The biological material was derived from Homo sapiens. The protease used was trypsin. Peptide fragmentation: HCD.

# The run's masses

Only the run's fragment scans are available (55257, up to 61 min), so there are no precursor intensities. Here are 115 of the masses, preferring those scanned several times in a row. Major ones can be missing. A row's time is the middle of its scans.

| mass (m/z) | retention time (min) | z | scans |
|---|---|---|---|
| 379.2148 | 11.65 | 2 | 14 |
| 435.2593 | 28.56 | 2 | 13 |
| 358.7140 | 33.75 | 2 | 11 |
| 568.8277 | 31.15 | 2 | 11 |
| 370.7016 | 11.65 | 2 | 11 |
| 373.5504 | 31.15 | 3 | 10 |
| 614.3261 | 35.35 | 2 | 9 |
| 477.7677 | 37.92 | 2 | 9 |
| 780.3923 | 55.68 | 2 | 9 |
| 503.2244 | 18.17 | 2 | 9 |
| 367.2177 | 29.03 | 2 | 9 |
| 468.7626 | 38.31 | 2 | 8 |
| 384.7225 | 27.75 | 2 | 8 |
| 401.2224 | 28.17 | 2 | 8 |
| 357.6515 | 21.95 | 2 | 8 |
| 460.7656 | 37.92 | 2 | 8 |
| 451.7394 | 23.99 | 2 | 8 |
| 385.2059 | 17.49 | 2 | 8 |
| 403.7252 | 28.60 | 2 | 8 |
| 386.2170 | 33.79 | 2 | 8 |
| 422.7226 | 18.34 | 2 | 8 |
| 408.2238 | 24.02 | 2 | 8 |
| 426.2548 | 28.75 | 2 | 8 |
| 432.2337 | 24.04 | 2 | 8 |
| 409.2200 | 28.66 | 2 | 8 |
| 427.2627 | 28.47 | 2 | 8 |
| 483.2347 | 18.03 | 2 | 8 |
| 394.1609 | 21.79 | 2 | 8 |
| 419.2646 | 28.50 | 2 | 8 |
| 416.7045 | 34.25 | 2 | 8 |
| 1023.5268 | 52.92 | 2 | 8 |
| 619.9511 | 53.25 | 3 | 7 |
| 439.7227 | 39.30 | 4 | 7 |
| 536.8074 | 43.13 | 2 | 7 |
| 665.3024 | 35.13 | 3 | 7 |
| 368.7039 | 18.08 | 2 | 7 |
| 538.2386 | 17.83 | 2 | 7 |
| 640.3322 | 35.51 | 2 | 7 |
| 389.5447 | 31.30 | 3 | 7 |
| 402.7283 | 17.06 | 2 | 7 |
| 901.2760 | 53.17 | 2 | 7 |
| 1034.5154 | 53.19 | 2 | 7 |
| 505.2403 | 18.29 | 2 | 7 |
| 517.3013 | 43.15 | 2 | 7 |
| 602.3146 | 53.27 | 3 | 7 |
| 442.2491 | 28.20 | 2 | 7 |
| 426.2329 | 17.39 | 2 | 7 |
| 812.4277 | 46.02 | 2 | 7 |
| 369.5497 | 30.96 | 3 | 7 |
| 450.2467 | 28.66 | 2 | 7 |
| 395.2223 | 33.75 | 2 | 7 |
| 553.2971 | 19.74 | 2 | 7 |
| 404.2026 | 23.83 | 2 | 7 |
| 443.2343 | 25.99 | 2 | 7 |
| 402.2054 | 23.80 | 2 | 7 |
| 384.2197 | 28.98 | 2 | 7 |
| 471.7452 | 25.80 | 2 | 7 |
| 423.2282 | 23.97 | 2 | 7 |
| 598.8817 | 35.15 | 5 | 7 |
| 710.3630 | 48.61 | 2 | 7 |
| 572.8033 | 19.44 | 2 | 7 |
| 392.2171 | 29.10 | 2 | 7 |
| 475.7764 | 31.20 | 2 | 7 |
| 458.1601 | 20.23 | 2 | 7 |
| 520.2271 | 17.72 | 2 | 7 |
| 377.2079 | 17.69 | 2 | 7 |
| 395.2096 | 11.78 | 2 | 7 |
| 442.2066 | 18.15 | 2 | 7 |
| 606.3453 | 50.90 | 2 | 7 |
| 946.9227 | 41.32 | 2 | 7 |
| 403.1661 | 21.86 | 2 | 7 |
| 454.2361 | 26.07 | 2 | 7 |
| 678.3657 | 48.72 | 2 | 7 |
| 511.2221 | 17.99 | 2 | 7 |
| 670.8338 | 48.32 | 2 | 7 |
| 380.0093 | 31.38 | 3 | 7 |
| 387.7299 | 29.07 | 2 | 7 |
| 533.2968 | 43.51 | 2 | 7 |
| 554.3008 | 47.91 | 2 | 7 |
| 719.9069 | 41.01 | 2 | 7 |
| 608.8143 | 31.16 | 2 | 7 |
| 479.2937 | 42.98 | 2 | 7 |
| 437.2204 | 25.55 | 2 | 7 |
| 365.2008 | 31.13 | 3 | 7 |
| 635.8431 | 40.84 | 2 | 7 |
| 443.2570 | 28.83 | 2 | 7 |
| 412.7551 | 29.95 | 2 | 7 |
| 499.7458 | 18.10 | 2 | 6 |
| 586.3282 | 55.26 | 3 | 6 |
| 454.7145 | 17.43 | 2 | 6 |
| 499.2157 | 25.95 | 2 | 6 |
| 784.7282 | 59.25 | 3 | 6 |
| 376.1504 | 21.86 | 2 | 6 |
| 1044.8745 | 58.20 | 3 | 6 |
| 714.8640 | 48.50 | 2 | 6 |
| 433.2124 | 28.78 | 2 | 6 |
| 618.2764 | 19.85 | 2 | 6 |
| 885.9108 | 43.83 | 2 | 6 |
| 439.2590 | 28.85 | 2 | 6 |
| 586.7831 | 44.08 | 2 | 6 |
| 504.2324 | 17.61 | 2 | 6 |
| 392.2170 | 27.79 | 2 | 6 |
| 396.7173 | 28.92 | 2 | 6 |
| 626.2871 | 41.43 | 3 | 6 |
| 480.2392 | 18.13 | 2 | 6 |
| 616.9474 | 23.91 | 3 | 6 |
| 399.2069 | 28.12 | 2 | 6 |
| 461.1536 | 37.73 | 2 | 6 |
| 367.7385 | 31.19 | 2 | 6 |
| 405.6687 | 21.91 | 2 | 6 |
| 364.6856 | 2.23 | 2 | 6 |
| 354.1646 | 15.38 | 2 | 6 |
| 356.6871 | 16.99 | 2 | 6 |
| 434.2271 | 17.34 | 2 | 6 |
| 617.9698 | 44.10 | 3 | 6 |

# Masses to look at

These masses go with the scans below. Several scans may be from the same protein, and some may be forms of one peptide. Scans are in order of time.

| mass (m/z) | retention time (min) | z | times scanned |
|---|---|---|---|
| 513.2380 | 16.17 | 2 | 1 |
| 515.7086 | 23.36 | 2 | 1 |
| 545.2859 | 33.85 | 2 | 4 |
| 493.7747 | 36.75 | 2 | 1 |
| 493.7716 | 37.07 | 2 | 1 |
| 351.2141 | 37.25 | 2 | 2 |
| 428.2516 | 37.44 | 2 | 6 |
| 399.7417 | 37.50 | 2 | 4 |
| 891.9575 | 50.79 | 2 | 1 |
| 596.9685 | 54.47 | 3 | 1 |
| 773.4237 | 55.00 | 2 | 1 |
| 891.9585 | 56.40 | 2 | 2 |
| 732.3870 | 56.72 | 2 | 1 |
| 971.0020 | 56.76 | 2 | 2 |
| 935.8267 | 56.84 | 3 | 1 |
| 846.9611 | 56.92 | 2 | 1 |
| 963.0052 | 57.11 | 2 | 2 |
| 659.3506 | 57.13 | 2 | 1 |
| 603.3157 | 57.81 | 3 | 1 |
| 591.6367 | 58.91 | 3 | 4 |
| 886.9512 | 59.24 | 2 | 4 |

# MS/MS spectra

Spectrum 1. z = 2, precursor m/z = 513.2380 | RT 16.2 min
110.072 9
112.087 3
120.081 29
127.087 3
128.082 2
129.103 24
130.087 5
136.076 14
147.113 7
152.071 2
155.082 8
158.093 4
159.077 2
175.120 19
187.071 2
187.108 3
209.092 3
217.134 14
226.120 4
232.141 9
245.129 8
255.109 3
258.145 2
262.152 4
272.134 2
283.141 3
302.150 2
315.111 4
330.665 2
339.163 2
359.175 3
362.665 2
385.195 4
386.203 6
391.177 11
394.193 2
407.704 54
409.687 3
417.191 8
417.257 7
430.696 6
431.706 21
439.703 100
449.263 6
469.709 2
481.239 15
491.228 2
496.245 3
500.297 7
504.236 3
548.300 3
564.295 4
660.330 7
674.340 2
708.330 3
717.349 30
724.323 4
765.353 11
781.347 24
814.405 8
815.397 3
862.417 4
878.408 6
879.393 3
Peak labels:
175.120	y1
232.141	y2
417.257	y3
564.295	y4
724.323	y5
362.665	y5²⁺
781.347	y6
391.177	y6²⁺
878.408	y7
439.703	y7²⁺
245.129	b2
302.150	b3
158.093	y1-NH3
500.297	y4-CH4SO
660.330	y5-CH4SO
330.665	y5-CH4SO²⁺
717.349	y6-CH4SO
359.175	y6-CH4SO²⁺
814.405	y7-CH4SO
407.704	y7-CH4SO²⁺
217.134	a2
481.239	p-CH4SO²⁺
504.236	p-H2O²⁺
127.087	internal-PG-CO
155.082	internal-PG
315.111	internal-PGC(cam)
112.087	immonium R-NH3
120.081	immonium F
Candidate sequences:
  FPGC(cam)M(ox)K(cam)GR [fairly high]

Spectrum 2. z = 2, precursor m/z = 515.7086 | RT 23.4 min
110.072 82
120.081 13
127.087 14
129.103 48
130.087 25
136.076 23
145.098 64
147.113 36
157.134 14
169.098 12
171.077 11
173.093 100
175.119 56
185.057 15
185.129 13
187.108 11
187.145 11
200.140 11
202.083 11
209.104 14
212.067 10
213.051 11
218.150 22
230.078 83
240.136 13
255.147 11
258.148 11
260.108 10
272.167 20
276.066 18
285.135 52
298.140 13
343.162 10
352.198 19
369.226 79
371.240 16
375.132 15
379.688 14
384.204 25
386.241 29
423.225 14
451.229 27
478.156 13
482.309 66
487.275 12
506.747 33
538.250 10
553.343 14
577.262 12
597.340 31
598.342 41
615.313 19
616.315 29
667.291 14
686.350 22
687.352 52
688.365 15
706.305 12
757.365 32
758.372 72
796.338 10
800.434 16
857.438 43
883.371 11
Peak labels:
147.113	y1
423.225	y3
538.250	y4
667.291	y5
796.338	y6
883.371	y7
129.103	y1-H2O
130.087	y1-NH3
258.148	y2-H2O
171.077	b2-CH4SO
120.081	immonium F
Candidate sequences:
  M(ox)SEEDFEK [fairly high]

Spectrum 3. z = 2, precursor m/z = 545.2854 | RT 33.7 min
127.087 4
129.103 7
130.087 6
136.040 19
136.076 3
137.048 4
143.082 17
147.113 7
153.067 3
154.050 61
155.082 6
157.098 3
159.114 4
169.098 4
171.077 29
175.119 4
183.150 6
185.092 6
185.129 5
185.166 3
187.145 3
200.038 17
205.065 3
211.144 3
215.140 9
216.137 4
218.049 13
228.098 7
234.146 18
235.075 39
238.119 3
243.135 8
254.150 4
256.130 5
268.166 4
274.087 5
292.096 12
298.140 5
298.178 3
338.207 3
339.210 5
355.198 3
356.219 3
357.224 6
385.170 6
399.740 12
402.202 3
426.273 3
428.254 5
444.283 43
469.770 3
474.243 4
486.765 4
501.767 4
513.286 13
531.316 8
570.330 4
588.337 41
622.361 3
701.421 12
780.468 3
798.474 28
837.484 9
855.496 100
Peak labels:
147.113	y1
234.146	y2
444.283	y4
531.316	y5
588.337	y6
701.421	y7
798.474	y8
399.740	y8²⁺
855.496	y9
428.254	y9²⁺
501.767	y10²⁺
235.075	b2
292.096	b3
129.103	y1-H2O
130.087	y1-NH3
216.137	y2-H2O
426.273	y4-H2O
570.330	y6-H2O
780.468	y8-H2O
837.484	y9-H2O
469.770	y10-CH4SO²⁺
171.077	b2-CH4SO
228.098	b3-CH4SO
274.087	b3-H2O
513.286	p-CH4SO²⁺
127.087	internal-GP-CO
155.082	internal-GP
157.098	internal-SP-CO
183.150	internal-PL-CO
185.092	internal-SP
205.065	internal-M(ox)G
211.144	internal-PL
268.166	internal-GPL
298.178	internal-SPL
355.198	internal-PLGS
Candidate sequences:
  SM(ox)GPLGSPLSK [high]

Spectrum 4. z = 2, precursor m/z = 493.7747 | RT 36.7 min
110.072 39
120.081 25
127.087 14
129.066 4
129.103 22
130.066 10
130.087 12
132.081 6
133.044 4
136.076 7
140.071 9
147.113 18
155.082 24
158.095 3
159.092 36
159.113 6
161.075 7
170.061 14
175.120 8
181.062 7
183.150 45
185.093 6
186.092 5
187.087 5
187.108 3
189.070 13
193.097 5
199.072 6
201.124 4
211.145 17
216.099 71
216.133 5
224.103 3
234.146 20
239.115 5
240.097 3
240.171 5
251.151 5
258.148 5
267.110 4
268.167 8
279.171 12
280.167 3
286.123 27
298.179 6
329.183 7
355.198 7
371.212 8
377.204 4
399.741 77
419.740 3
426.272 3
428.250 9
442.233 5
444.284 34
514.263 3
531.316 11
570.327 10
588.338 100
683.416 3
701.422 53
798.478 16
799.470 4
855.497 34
Relative to scan 3, the neutral mass is about 103.02 Da lighter. Shared peaks include scan 3's y4, y5, y6, y7, y8, y8²⁺, y9 and y9²⁺. Shifted by that mass: that scan's b3 to 189.070 (b2 here).
Peak labels:
147.113	y1
234.146	y2
444.284	y4
531.316	y5
588.338	y6
701.422	y7
798.478	y8
399.741	y8²⁺
855.497	y9
428.250	y9²⁺
189.070	b2
286.123	b3
129.103	y1-H2O
130.087	y1-NH3
216.133	y2-H2O
426.272	y4-H2O
570.327	y6-H2O
683.416	y7-H2O
419.740	y9-NH3²⁺
161.075	a2
127.087	internal-GP-CO
155.082	internal-GP
183.150	internal-PL-CO
185.093	internal-SP
201.124	internal-LS
211.145	internal-PL
258.148	internal-LGS
268.167	internal-GPL
280.167	internal-SPL-H2O
298.179	internal-SPL
355.198	internal-PLGS
Candidate sequences:
  MGPLGSPLSK [high]

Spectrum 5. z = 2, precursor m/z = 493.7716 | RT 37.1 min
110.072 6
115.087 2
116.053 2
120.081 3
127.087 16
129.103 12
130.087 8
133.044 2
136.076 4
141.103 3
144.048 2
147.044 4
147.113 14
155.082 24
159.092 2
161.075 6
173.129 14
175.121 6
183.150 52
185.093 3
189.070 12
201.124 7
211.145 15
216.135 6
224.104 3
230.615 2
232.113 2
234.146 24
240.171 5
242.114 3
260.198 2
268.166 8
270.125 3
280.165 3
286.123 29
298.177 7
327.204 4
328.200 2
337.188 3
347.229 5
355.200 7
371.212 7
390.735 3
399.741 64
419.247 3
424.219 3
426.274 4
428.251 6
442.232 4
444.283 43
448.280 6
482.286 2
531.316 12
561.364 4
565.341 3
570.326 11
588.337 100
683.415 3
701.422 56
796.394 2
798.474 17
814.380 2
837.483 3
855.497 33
Same precursor as scan 4 and at about the same time. Shared peaks include scan 4's y4, y5, y6, y7, y8, y8²⁺, y9 and y9²⁺.
Peak labels:
147.113	y1
234.146	y2
347.229	y3
444.283	y4
531.316	y5
588.337	y6
701.422	y7
798.474	y8
399.741	y8²⁺
855.497	y9
428.251	y9²⁺
189.070	b2
286.123	b3
129.103	y1-H2O
130.087	y1-NH3
216.135	y2-H2O
426.274	y4-H2O
570.326	y6-H2O
683.415	y7-H2O
390.735	y8-H2O²⁺
837.483	y9-H2O
419.247	y9-H2O²⁺
161.075	a2
127.087	internal-GP-CO
155.082	internal-GP
173.129	internal-LS-CO
183.150	internal-PL-CO
185.093	internal-SP
201.124	internal-LS
211.145	internal-PL
224.104	internal-GSP-H2O
242.114	internal-GSP
268.166	internal-GPL
280.165	internal-SPL-H2O
298.177	internal-SPL
355.200	internal-PLGS
Candidate sequences:
  MGPLGSPLSK [high]

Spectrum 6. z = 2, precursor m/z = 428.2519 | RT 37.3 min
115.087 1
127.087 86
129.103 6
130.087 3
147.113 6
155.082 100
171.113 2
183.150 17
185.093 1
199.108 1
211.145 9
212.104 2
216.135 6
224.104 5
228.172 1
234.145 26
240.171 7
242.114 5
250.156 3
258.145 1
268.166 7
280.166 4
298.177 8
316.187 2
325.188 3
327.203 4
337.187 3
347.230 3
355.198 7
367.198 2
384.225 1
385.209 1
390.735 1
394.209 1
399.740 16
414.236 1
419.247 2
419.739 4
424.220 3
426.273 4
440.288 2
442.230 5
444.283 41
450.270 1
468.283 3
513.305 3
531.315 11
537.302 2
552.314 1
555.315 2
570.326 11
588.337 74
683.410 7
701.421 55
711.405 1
Against scan 5, the neutral mass is about 131.04 Da lighter. The peaks in common include scan 5's y1, y2, y3, y4, y5, y6, y7 and y8²⁺. Shifted by that mass: scan 5's b3 to 155.082 (b2 here).
Peak labels:
147.113	y1
234.145	y2
347.230	y3
444.283	y4
531.315	y5
588.337	y6
701.421	y7
399.740	y8²⁺
155.082	b2
268.166	b3
325.188	b4
129.103	y1-H2O
130.087	y1-NH3
216.135	y2-H2O
426.273	y4-H2O
513.305	y5-H2O
570.326	y6-H2O
683.410	y7-H2O
390.735	y8-H2O²⁺
250.156	b3-H2O
394.209	b5-H2O
127.087	a2
240.171	a3
419.247	p-H2O²⁺
419.739	p-NH3²⁺
171.113	internal-LG
183.150	internal-PL-CO
185.093	internal-SP
211.145	internal-PL
224.104	internal-GSP-H2O
242.114	internal-GSP
258.145	internal-LGS
280.166	internal-SPL-H2O
298.177	internal-SPL
355.198	internal-PLGS
385.209	internal-SPLS
Candidate sequences:
  GPLGSPLSK [high]

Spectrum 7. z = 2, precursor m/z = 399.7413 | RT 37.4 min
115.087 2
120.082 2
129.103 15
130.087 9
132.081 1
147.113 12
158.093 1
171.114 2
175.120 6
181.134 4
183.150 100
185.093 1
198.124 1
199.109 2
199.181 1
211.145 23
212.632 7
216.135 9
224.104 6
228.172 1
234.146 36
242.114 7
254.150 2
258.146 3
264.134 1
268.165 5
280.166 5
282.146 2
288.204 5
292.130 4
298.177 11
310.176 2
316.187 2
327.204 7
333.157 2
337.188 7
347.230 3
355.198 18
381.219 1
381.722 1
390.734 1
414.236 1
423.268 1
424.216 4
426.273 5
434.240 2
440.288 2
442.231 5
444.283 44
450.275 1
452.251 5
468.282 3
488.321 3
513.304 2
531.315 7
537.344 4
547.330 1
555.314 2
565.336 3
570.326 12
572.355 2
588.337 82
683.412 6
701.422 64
Compared with scan 6, this peptide measures about 57.02 Da lighter. Shared peaks include scan 6's y1, y2, y3, y4, y5, y6 and y7. Shifted by that mass: that scan's b3 to 211.145 (b2 here), b4 to 268.165 (b3 here).
Peak labels:
147.113	y1
234.146	y2
347.230	y3
444.283	y4
531.315	y5
588.337	y6
701.422	y7
211.145	b2
268.165	b3
355.198	b4
452.251	b5
565.336	b6
129.103	y1-H2O
130.087	y1-NH3
216.135	y2-H2O
426.273	y4-H2O
513.304	y5-H2O
570.326	y6-H2O
683.412	y7-H2O
337.188	b4-H2O
434.240	b5-H2O
547.330	b6-H2O
183.150	a2
327.204	a4
537.344	a6
390.734	p-H2O²⁺
171.114	internal-LG
185.093	internal-SP
224.104	internal-GSP-H2O
242.114	internal-GSP
258.146	internal-LGS
280.166	internal-SPL-H2O
298.177	internal-SPL
Candidate sequences:
  PLGSPLSK [high]

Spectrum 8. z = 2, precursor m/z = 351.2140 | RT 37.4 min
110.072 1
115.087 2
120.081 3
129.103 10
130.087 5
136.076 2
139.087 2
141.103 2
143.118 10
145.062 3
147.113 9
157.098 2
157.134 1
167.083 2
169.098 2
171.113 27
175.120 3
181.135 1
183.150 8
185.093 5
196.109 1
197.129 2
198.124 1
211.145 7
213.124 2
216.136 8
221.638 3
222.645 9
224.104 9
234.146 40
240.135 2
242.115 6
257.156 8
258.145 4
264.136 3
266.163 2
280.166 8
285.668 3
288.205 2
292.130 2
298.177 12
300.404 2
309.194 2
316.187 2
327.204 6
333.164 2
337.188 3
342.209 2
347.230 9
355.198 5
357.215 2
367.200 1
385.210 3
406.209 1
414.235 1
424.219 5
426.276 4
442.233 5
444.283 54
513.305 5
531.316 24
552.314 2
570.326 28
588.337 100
Compared with scan 7, this peptide measures about 97.05 Da lighter. Shared peaks include that scan's y1, y2, y3, y4, y5 and y6. Moved by the same mass: that scan's b3 to 171.113 (b2 here), b4 to 258.145 (b3 here), b5 to 355.198 (b4 here).
Peak labels:
147.113	y1
234.146	y2
347.230	y3
444.283	y4
222.645	y4²⁺
531.316	y5
266.163	y5²⁺
588.337	y6
171.113	b2
258.145	b3
355.198	b4
129.103	y1-H2O
130.087	y1-NH3
216.136	y2-H2O
426.276	y4-H2O
513.305	y5-H2O
257.156	y5-H2O²⁺
570.326	y6-H2O
285.668	y6-H2O²⁺
240.135	b3-H2O
337.188	b4-H2O
143.118	a2
327.204	a4
342.209	p-H2O²⁺
145.062	internal-GS
157.098	internal-SP-CO
167.083	internal-SP-H2O
183.150	internal-PL-CO
185.093	internal-SP
211.145	internal-PL
224.104	internal-GSP-H2O
242.115	internal-GSP
280.166	internal-SPL-H2O
298.177	internal-SPL
385.210	internal-SPLS
Candidate sequences:
  LGSPLSK [high]

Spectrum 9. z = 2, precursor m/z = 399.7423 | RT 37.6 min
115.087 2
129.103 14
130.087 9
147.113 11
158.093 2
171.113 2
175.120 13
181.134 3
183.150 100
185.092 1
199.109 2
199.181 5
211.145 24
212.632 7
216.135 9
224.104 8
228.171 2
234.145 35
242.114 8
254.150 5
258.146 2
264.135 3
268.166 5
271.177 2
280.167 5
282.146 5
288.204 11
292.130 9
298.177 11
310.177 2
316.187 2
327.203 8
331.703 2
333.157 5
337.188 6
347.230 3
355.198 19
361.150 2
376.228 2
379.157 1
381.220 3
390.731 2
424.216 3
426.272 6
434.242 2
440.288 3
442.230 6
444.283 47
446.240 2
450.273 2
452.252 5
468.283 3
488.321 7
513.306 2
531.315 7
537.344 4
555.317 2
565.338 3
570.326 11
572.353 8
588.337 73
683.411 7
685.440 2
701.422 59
The same precursor as scan 7 and at about the same time. The peaks in common include scan 7's b6, y1, y2, y3, y4, y5, y6 and y7.
Peak labels:
147.113	y1
234.145	y2
347.230	y3
444.283	y4
531.315	y5
588.337	y6
701.422	y7
211.145	b2
268.166	b3
355.198	b4
452.252	b5
565.338	b6
129.103	y1-H2O
130.087	y1-NH3
216.135	y2-H2O
426.272	y4-H2O
513.306	y5-H2O
570.326	y6-H2O
683.411	y7-H2O
337.188	b4-H2O
434.242	b5-H2O
183.150	a2
327.203	a4
537.344	a6
390.731	p-H2O²⁺
171.113	internal-LG
185.092	internal-SP
224.104	internal-GSP-H2O
242.114	internal-GSP
258.146	internal-LGS
280.167	internal-SPL-H2O
298.177	internal-SPL
Candidate sequences:
  PLGSPLSK [high]

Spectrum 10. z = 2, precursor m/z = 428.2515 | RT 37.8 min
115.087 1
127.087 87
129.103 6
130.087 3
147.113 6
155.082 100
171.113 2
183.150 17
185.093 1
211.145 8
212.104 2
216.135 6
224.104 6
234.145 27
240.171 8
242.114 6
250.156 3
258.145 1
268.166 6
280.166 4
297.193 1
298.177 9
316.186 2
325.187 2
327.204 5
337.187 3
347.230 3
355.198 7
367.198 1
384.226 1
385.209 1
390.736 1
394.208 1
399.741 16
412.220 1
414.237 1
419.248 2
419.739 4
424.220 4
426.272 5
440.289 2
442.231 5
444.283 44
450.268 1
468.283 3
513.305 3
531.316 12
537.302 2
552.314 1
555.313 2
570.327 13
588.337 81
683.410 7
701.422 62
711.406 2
Same precursor as scan 6. The peaks in common include that scan's y1, y2, y3, y4, y5, y6, y7 and y8²⁺.
Peak labels:
147.113	y1
234.145	y2
347.230	y3
444.283	y4
531.316	y5
588.337	y6
701.422	y7
399.741	y8²⁺
155.082	b2
268.166	b3
325.187	b4
412.220	b5
129.103	y1-H2O
130.087	y1-NH3
216.135	y2-H2O
426.272	y4-H2O
513.305	y5-H2O
570.327	y6-H2O
683.410	y7-H2O
390.736	y8-H2O²⁺
250.156	b3-H2O
394.208	b5-H2O
127.087	a2
240.171	a3
297.193	a4
384.226	a5
419.248	p-H2O²⁺
419.739	p-NH3²⁺
171.113	internal-LG
183.150	internal-PL-CO
185.093	internal-SP
211.145	internal-PL
224.104	internal-GSP-H2O
242.114	internal-GSP
258.145	internal-LGS
280.166	internal-SPL-H2O
298.177	internal-SPL
355.198	internal-PLGS
385.209	internal-SPLS
Candidate sequences:
  GPLGSPLSK [high]

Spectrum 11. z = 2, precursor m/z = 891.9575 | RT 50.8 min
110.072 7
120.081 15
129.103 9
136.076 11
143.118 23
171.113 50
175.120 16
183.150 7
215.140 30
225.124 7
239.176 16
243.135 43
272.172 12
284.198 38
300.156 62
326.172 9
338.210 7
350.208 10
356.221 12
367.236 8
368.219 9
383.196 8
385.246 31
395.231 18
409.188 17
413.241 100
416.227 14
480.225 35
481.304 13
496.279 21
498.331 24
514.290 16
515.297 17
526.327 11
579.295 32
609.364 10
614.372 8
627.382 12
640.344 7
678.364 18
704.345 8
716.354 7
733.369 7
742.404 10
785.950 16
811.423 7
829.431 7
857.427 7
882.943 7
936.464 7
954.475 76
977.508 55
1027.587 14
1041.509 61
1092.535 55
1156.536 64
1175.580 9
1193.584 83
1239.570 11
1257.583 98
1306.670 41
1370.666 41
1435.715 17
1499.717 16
Peak labels:
175.120	y1
409.188	y3
480.225	y4
579.295	y5
678.364	y6
954.475	y8
1041.509	y9
1156.536	y10
1257.583	y11
1370.666	y12
1499.717	y13
171.113	b2
284.198	b3
413.241	b4
526.327	b5
742.404	b7
829.431	b8
416.227	y4-CH4SO
515.297	y5-CH4SO
936.464	y8-H2O
977.508	y9-CH4SO
1092.535	y10-CH4SO
1193.584	y11-CH4SO
1239.570	y11-H2O
1306.670	y12-CH4SO
1435.715	y13-CH4SO
395.231	b4-H2O
609.364	b6-H2O
811.423	b8-H2O
143.118	a2
385.246	a4
498.331	a5
882.943	p-H2O²⁺
215.140	internal-LT
225.124	internal-IE-H2O
243.135	internal-IE
300.156	internal-GIE
338.210	internal-IEL-H2O
356.221	internal-IEL
136.076	immonium Y
Candidate sequences:
  IGIELTDSP(ox)YVVASM(ox)R [medium]

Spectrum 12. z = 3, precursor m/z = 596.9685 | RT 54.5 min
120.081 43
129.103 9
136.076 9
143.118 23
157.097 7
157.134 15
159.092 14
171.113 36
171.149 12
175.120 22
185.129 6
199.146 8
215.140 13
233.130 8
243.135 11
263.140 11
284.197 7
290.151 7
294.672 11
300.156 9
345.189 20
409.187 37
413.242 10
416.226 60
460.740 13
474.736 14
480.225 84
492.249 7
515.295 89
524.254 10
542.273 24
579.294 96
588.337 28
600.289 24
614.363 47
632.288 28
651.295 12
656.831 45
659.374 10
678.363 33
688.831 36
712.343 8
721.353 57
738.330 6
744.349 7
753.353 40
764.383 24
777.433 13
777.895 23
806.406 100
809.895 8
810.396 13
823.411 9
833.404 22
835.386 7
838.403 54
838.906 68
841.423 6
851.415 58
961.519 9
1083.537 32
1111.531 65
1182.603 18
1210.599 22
Peak labels:
175.120	y1
409.187	y3
480.225	y4
579.294	y5
290.151	y5²⁺
678.363	y6
841.423	y7
632.288	y11²⁺
688.831	y12²⁺
753.353	y13²⁺
809.895	y14²⁺
838.403	y15²⁺
171.113	b2
284.197	b3
413.242	b4
764.383	b7
851.415	b8
1111.531	b10
1210.599	b11
345.189	y3-CH4SO
416.226	y4-CH4SO
515.295	y5-CH4SO
614.363	y6-CH4SO
777.433	y7-CH4SO
823.411	y7-H2O
460.740	y8-H2O²⁺
961.519	y9-CH4SO
600.289	y11-CH4SO²⁺
656.831	y12-CH4SO²⁺
721.353	y13-CH4SO²⁺
744.349	y13-H2O²⁺
777.895	y14-CH4SO²⁺
806.406	y15-CH4SO²⁺
833.404	b8-H2O
143.118	a2
1083.537	a10
1182.603	a11
171.149	internal-VV-CO
199.146	internal-VV
215.140	internal-LT
243.135	internal-IE
263.140	internal-YV
300.156	internal-GIE
136.076	immonium Y
810.396	y14²⁺ M+1
838.906	y15²⁺ M+1
Candidate sequences:
  IGIELTDSPYVVASM(ox)R plus a sodium ion in place of a proton (+21.982 Da), site not determined [fairly high]

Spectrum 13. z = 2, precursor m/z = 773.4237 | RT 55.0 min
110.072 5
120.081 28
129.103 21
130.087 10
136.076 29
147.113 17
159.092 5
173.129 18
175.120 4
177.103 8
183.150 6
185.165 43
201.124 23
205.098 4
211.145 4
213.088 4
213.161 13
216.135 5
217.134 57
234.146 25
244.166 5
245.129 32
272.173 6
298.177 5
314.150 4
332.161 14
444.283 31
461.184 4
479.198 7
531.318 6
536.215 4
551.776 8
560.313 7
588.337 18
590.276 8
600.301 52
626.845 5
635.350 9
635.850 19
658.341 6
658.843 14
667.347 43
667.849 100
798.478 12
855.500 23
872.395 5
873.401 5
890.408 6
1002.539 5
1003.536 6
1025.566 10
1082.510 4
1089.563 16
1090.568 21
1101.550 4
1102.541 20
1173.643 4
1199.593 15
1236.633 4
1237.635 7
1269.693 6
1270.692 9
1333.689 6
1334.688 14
Relative to scan 3, the neutral mass is about 456.28 Da heavier. The peaks in common include that scan's y1, y2, y4, y5, y6, y8 and y9.
Peak labels:
147.113	y1
234.146	y2
444.283	y4
531.318	y5
588.337	y6
798.478	y8
855.500	y9
1002.539	y10
1089.563	y11
1236.633	y12
1333.689	y13
667.347	y13²⁺
213.161	b2
129.103	y1-H2O
130.087	y1-NH3
216.135	y2-H2O
1025.566	y11-CH4SO
1269.693	y13-CH4SO
635.350	y13-CH4SO²⁺
658.341	y13-H2O²⁺
185.165	a2
298.177	internal-SPL
314.150	internal-PFS-H2O
332.161	internal-PFS
479.198	internal-PFSM(ox)
120.081	immonium F
1003.536	y10 M+1
1090.568	y11 M+1
Candidate sequences:
  VIPFSM(ox)GPLGSPLSK [high]

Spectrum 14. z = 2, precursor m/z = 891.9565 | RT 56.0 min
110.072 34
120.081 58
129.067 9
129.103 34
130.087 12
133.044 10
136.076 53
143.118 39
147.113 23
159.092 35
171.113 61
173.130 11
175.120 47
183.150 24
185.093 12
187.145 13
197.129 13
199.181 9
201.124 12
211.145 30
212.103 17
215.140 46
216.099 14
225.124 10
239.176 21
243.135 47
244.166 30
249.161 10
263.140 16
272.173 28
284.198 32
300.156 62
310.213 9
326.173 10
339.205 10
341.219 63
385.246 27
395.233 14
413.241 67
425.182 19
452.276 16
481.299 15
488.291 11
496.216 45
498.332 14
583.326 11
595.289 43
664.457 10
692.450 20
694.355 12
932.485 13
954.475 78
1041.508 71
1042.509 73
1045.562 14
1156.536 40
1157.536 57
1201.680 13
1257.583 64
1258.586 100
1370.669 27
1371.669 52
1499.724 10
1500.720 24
Compared with scan 12, this peptide measures about 5.99 Da lighter. The peaks in common include scan 12's b2, b3, b4 and y1.
Peak labels:
175.120	y1
425.182	y3
496.216	y4
595.289	y5
694.355	y6
954.475	y8
1041.508	y9
1156.536	y10
1257.583	y11
1370.669	y12
1499.724	y13
171.113	b2
284.198	b3
413.241	b4
395.233	b4-H2O
143.118	a2
385.246	a4
300.156	internal-GIE
136.076	immonium Y
1042.509	y9 M+1
1157.536	y10 M+1
Candidate sequences:
  IGIELTDSPYVVASM(diox)R [fairly high]

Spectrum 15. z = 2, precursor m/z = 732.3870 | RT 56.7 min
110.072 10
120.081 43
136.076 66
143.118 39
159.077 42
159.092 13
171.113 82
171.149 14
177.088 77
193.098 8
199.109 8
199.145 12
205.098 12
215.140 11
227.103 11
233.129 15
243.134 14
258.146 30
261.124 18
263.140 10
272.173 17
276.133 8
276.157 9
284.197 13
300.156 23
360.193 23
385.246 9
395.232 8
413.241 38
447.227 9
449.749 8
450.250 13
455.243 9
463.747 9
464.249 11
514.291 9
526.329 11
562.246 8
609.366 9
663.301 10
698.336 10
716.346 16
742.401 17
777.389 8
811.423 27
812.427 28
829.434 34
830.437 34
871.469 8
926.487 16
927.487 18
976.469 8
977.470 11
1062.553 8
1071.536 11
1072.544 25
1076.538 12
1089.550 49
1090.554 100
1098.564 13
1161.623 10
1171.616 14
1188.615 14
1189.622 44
Against scan 14, this peptide measures about 319.14 Da lighter. Recurring here: scan 14's b2, b3 and b4. Shifted by that mass: that scan's y5 to 276.157 (y3 here).
Peak labels:
177.088	y2
276.157	y3
171.113	b2
284.197	b3
413.241	b4
526.329	b5
742.401	b7
829.434	b8
926.487	b9
1089.550	b10
1188.615	b11
159.077	y2-H2O
258.146	y3-H2O
395.232	b4-H2O
609.366	b6-H2O
811.423	b8-H2O
1071.536	b10-H2O
143.118	a2
385.246	a4
171.149	internal-VV-CO
199.145	internal-VV
215.140	internal-LT
233.129	internal-PY-CO
243.134	internal-IE
261.124	internal-PY
263.140	internal-YV
300.156	internal-GIE
360.193	internal-PYV
447.227	internal-SPYV
136.076	immonium Y
812.427	b8-H2O M+1
830.437	b8 M+1
927.487	b9 M+1
Candidate sequences:
  IGIELTDSPYVVAS [high]

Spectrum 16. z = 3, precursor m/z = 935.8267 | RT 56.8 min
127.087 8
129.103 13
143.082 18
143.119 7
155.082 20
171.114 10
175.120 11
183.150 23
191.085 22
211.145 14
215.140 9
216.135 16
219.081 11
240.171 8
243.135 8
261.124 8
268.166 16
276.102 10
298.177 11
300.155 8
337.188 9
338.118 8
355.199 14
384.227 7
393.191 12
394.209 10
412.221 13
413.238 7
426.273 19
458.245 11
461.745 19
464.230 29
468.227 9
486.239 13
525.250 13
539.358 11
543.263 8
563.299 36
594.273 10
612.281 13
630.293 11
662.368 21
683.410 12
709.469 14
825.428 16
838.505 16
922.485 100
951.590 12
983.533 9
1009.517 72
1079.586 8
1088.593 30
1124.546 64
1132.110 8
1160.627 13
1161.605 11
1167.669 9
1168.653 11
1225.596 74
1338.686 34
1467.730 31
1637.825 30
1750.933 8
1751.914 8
Peak labels:
175.120	y1
393.191	y3
464.230	y4
563.299	y5
662.368	y6
825.428	y7
922.485	y8
461.745	y8²⁺
1009.517	y9
1124.546	y10
1225.596	y11
1338.686	y12
1467.730	y13
1637.825	y15
983.533	y18²⁺
1088.593	y20²⁺
1132.110	y21²⁺
1160.627	y22²⁺
219.081	b2
276.102	b3
486.239	b5
543.263	b6
630.293	b7
1168.653	b12
1079.586	y20-H2O²⁺
468.227	b5-H2O
525.250	b6-H2O
612.281	b7-H2O
191.085	a2
458.245	a5
127.087	internal-GP-CO
143.119	internal-LG-CO
155.082	internal-GP
171.114	internal-LG
183.150	internal-PL-CO
211.145	internal-PL
215.140	internal-LT
216.135	internal-SK
243.135	internal-IE
261.124	internal-PY
268.166	internal-GPL
298.177	internal-SPL
300.155	internal-GIE
355.199	internal-PLGS
413.238	internal-IGIE
426.273	internal-PLSK
539.358	internal-PLSKI
Candidate sequences:
  SMGPLGSPLSKIGIELTDSPYVVASMR [high]

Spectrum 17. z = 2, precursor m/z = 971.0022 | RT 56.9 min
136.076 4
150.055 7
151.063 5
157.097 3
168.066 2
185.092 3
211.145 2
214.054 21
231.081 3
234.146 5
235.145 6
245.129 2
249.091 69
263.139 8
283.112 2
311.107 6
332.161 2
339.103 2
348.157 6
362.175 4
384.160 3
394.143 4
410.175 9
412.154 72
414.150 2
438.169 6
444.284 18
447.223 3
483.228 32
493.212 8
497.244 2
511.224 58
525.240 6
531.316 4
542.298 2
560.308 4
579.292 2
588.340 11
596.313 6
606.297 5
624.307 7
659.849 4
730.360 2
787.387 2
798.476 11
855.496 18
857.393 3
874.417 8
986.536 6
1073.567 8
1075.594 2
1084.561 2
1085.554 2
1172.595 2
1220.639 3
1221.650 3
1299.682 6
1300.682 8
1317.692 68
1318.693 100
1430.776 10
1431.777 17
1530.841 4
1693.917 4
Relative to scan 13, this peptide measures about 395.16 Da heavier. Recurring here: that scan's y2, y4, y5, y6, y8 and y9.
Peak labels:
234.146	y2
444.284	y4
531.316	y5
588.340	y6
798.476	y8
855.496	y9
986.536	y10
1073.567	y11
1220.639	y12
1317.692	y13
1430.776	y14
249.091	b2
412.154	b3
511.224	b4
624.307	b5
1299.682	y13-H2O
185.092	b2-CH4SO
231.081	b2-H2O
348.157	b3-CH4SO
394.143	b3-H2O
447.223	b4-CH4SO
493.212	b4-H2O
560.308	b5-CH4SO
606.297	b5-H2O
384.160	a3
483.228	a4
596.313	a5
211.145	internal-IP
235.145	internal-YV-CO
245.129	internal-PF
263.139	internal-YV
283.112	internal-M(ox)Y-CO
311.107	internal-M(ox)Y
332.161	internal-PFS
410.175	internal-M(ox)YV
136.076	immonium Y
1221.650	y12 M+1
1300.682	y13-H2O M+1
1318.693	y13 M+1
1431.777	y14 M+1
Candidate sequences:
  TM(ox)YVIPFSMGPLGSPLSK [high]

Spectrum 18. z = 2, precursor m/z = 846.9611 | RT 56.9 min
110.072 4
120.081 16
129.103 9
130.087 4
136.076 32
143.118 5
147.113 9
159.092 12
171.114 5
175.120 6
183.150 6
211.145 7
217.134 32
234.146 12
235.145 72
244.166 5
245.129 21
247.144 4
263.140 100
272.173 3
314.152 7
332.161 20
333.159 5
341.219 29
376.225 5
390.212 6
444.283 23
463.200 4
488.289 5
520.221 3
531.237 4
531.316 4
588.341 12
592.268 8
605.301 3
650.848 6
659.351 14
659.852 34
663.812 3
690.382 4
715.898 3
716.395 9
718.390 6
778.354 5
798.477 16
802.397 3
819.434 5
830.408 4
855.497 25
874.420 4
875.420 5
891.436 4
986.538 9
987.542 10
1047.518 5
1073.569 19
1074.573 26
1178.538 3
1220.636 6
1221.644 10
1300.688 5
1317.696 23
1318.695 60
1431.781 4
Relative to scan 4, this peptide measures about 706.37 Da heavier. The peaks in common include scan 4's y1, y2, y4, y5, y6, y8 and y9.
Peak labels:
147.113	y1
234.146	y2
444.283	y4
531.316	y5
588.341	y6
798.477	y8
855.497	y9
986.538	y10
1073.569	y11
1220.636	y12
1317.696	y13
659.351	y13²⁺
715.898	y14²⁺
263.140	b2
376.225	b3
129.103	y1-H2O
130.087	y1-NH3
245.129	b2-H2O
235.145	a2
143.118	internal-LG-CO
171.114	internal-LG
183.150	internal-IP-CO
211.145	internal-IP
314.152	internal-PFS-H2O
332.161	internal-PFS
463.200	internal-PFSM
520.221	internal-PFSMG
120.081	immonium F
136.076	immonium Y
987.542	y10 M+1
Candidate sequences:
  YVIPFSMGPLGSPLSK [high]

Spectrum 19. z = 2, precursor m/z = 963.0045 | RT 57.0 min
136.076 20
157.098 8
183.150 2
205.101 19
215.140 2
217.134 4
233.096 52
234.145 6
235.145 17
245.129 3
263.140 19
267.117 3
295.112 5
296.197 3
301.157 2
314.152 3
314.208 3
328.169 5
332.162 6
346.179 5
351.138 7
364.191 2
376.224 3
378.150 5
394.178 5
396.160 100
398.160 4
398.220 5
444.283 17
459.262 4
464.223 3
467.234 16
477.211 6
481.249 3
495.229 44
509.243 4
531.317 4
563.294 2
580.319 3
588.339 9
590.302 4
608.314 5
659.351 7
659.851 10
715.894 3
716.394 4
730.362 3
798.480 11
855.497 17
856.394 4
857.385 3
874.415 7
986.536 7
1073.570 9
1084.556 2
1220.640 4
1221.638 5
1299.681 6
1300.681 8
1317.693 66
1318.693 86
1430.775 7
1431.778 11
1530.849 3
Compared with scan 17, this peptide measures about 16.00 Da lighter. Recurring here: that scan's y6, y8, y9, y10, y11, y12, y13 and y14. Shifted by that mass: that scan's b2 to 233.096, b3 to 396.160, b4 to 495.229, b5 to 608.314.
Peak labels:
234.145	y2
444.283	y4
531.317	y5
588.339	y6
798.480	y8
855.497	y9
986.536	y10
1073.570	y11
1220.640	y12
1317.693	y13
659.351	y13²⁺
1430.775	y14
715.894	y14²⁺
233.096	b2
396.160	b3
495.229	b4
608.314	b5
1299.681	y13-H2O
378.150	b3-H2O
590.302	b5-H2O
205.101	a2
467.234	a4
580.319	a5
217.134	internal-PF-CO
235.145	internal-YV-CO
245.129	internal-PF
263.140	internal-YV
267.117	internal-MY-CO
295.112	internal-MY
314.152	internal-PFS-H2O
332.162	internal-PFS
376.224	internal-YVI
394.178	internal-MYV
136.076	immonium Y
659.851	y13²⁺ M+1
716.394	y14²⁺ M+1
1221.638	y12 M+1
1300.681	y13-H2O M+1
1318.693	y13 M+1
1431.778	y14 M+1
Candidate sequences:
  TMYVIPFSMGPLGSPLSK [high]

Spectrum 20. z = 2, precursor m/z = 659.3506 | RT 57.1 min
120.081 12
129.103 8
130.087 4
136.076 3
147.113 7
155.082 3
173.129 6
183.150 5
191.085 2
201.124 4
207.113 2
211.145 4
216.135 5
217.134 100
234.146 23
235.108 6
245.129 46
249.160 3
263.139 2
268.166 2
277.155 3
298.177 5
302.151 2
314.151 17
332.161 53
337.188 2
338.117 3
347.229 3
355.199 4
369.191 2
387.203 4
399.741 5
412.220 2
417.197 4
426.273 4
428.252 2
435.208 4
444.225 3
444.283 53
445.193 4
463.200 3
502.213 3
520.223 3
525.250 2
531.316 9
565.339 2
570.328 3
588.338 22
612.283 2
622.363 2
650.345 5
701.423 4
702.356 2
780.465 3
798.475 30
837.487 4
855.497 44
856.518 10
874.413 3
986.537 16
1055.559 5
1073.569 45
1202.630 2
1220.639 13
Against scan 4, the neutral mass is about 331.15 Da heavier. Shared peaks include that scan's y4, y5, y6, y7, y8, y8²⁺, y9 and y9²⁺. Moved by the same mass: that scan's b2 to 520.223 (b5 here).
Peak labels:
147.113	y1
234.146	y2
347.229	y3
444.283	y4
531.316	y5
588.338	y6
701.423	y7
798.475	y8
399.741	y8²⁺
855.497	y9
428.252	y9²⁺
986.537	y10
1073.569	y11
1220.639	y12
245.129	b2
332.161	b3
463.200	b4
520.223	b5
874.413	b9
129.103	y1-H2O
130.087	y1-NH3
216.135	y2-H2O
426.273	y4-H2O
570.328	y6-H2O
780.465	y8-H2O
837.487	y9-H2O
1055.559	y11-H2O
1202.630	y12-H2O
314.151	b3-H2O
445.193	b4-H2O
502.213	b5-H2O
217.134	a2
435.208	a4
650.345	p-H2O²⁺
155.082	internal-GP
173.129	internal-LS-CO
183.150	internal-PL-CO
201.124	internal-LS
207.113	internal-FS-CO
211.145	internal-PL
235.108	internal-FS
268.166	internal-GPL
298.177	internal-SPL
355.199	internal-PLGS
565.339	internal-PLGSPL
120.081	immonium F
Candidate sequences:
  PFSMGPLGSPLSK [high]

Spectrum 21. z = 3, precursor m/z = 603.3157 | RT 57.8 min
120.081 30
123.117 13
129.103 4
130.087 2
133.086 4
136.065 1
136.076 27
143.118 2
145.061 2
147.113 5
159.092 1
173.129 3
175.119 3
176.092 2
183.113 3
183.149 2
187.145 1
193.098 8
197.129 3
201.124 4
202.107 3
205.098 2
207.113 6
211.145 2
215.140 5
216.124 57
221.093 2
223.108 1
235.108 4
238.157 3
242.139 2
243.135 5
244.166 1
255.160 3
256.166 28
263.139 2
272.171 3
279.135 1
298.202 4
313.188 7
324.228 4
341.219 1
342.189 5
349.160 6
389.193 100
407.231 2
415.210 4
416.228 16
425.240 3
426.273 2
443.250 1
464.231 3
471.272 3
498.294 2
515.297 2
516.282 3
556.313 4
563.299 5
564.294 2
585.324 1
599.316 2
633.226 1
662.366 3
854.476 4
Peak labels:
175.119	y1
464.231	y4
563.299	y5
662.366	y6
341.219	b3
143.118	a1
136.076	immonium Y
Candidate sequences:
  (cam)-IGIELTDSPYVVASMR [low]

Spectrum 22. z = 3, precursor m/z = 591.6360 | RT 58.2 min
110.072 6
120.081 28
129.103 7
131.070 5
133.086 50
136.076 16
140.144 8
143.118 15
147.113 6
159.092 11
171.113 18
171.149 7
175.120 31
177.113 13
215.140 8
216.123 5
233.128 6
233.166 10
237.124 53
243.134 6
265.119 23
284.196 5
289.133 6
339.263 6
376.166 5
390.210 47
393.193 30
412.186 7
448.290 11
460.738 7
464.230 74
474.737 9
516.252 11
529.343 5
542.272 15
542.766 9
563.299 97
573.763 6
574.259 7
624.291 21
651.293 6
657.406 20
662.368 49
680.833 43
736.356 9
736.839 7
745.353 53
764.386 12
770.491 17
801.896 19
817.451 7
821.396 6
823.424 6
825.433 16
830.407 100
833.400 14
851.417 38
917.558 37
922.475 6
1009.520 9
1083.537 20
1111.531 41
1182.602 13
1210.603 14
Compared with scan 12, the neutral mass is about 16.00 Da lighter. Shared peaks include that scan's b2, b3, b7, b8, b10, b11 and y1. Shifted by that mass: scan 12's y3 to 393.193, y4 to 464.230, y5 to 563.299, y6 to 662.368, y7 to 825.433.
Peak labels:
175.120	y1
393.193	y3
464.230	y4
563.299	y5
662.368	y6
825.433	y7
1009.520	y9
573.763	y10²⁺
624.291	y11²⁺
680.833	y12²⁺
745.353	y13²⁺
801.896	y14²⁺
830.407	y15²⁺
171.113	b2
284.196	b3
764.386	b7
851.417	b8
1111.531	b10
1210.603	b11
289.133	y2-NH3
376.166	y3-NH3
736.356	y13-H2O²⁺
736.839	y13-NH3²⁺
821.396	y15-H2O²⁺
833.400	b8-H2O
143.118	a2
823.424	a8
1083.537	a10
1182.602	a11
215.140	internal-LT
243.134	internal-IE
136.076	immonium Y
Candidate sequences:
  IGIELTDSPYVVASMR with a sodium ion in place of a proton (+21.982 Da) (unlocalised) [fairly high]

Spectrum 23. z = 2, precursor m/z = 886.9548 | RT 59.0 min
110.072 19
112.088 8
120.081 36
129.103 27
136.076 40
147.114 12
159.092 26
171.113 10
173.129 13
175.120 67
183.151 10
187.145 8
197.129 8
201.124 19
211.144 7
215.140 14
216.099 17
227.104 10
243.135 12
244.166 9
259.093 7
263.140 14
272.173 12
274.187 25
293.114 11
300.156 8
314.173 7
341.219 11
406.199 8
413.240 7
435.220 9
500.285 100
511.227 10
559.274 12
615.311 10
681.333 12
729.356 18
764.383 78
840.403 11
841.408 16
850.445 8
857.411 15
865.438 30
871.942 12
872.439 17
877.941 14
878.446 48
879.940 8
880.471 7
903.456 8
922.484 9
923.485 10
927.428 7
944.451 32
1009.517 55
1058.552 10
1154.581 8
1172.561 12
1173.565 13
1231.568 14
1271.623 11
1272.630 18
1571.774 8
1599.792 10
Peak labels: no assignments
Candidate sequences: not identified

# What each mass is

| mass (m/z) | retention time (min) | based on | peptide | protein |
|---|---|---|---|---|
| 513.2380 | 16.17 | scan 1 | FPGC(cam)M(ox)K(cam)GR | PCK1 |
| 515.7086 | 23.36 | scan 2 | M(ox)SEEDFEK | PCK1 |
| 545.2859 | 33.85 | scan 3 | SM(ox)GPLGSPLSK | PCK1 |
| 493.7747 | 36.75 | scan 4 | MGPLGSPLSK | PCK1 |
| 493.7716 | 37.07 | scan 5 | MGPLGSPLSK | PCK1 |
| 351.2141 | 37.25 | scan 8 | LGSPLSK | PCK1 |
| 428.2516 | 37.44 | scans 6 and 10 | GPLGSPLSK | PCK1 |
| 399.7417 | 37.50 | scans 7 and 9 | PLGSPLSK | PCK1 |
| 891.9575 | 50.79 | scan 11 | IGIELTDSP(ox)YVVASM(ox)R (uncertain) | PCK1, if the peptide is right |
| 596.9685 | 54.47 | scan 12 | IGIELTDSPYVVASM(ox)R plus a sodium ion in place of a proton (+21.982 Da), site not determined | PCK1 |
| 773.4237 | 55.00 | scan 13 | VIPFSM(ox)GPLGSPLSK | PCK1 |
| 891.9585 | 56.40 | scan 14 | IGIELTDSPYVVASM(diox)R | PCK1 |
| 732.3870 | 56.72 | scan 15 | IGIELTDSPYVVAS | PCK1 |
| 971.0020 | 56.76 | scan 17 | TM(ox)YVIPFSMGPLGSPLSK | PCK1 |
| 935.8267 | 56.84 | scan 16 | SMGPLGSPLSKIGIELTDSPYVVASMR | PCK1 |
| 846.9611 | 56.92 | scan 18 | YVIPFSMGPLGSPLSK | PCK1 |
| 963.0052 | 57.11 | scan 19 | TMYVIPFSMGPLGSPLSK | PCK1 |
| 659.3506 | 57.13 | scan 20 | PFSMGPLGSPLSK | PCK1 |
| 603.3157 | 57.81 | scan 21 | (cam)-IGIELTDSPYVVASMR (only a guess) | PCK1, if the peptide is right |
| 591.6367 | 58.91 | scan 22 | IGIELTDSPYVVASMR, carrying a sodium ion in place of a proton (+21.982 Da) at an undetermined site | PCK1 |
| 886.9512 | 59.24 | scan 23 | not assigned | - |

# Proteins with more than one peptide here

- Scans 1, 2, 3, 4, 5, 6, 7, 8, 9, 10, 12, 13, 14, 15, 16, 17, 18, 19, 20 and 22: 14 peptides of Phosphoenolpyruvate carboxykinase, cytosolic [GTP] (PCK1, P35558). These scans cover residues 117-124 and 130-171 of its 622 residues. Scans 11 and 21 may belong here too.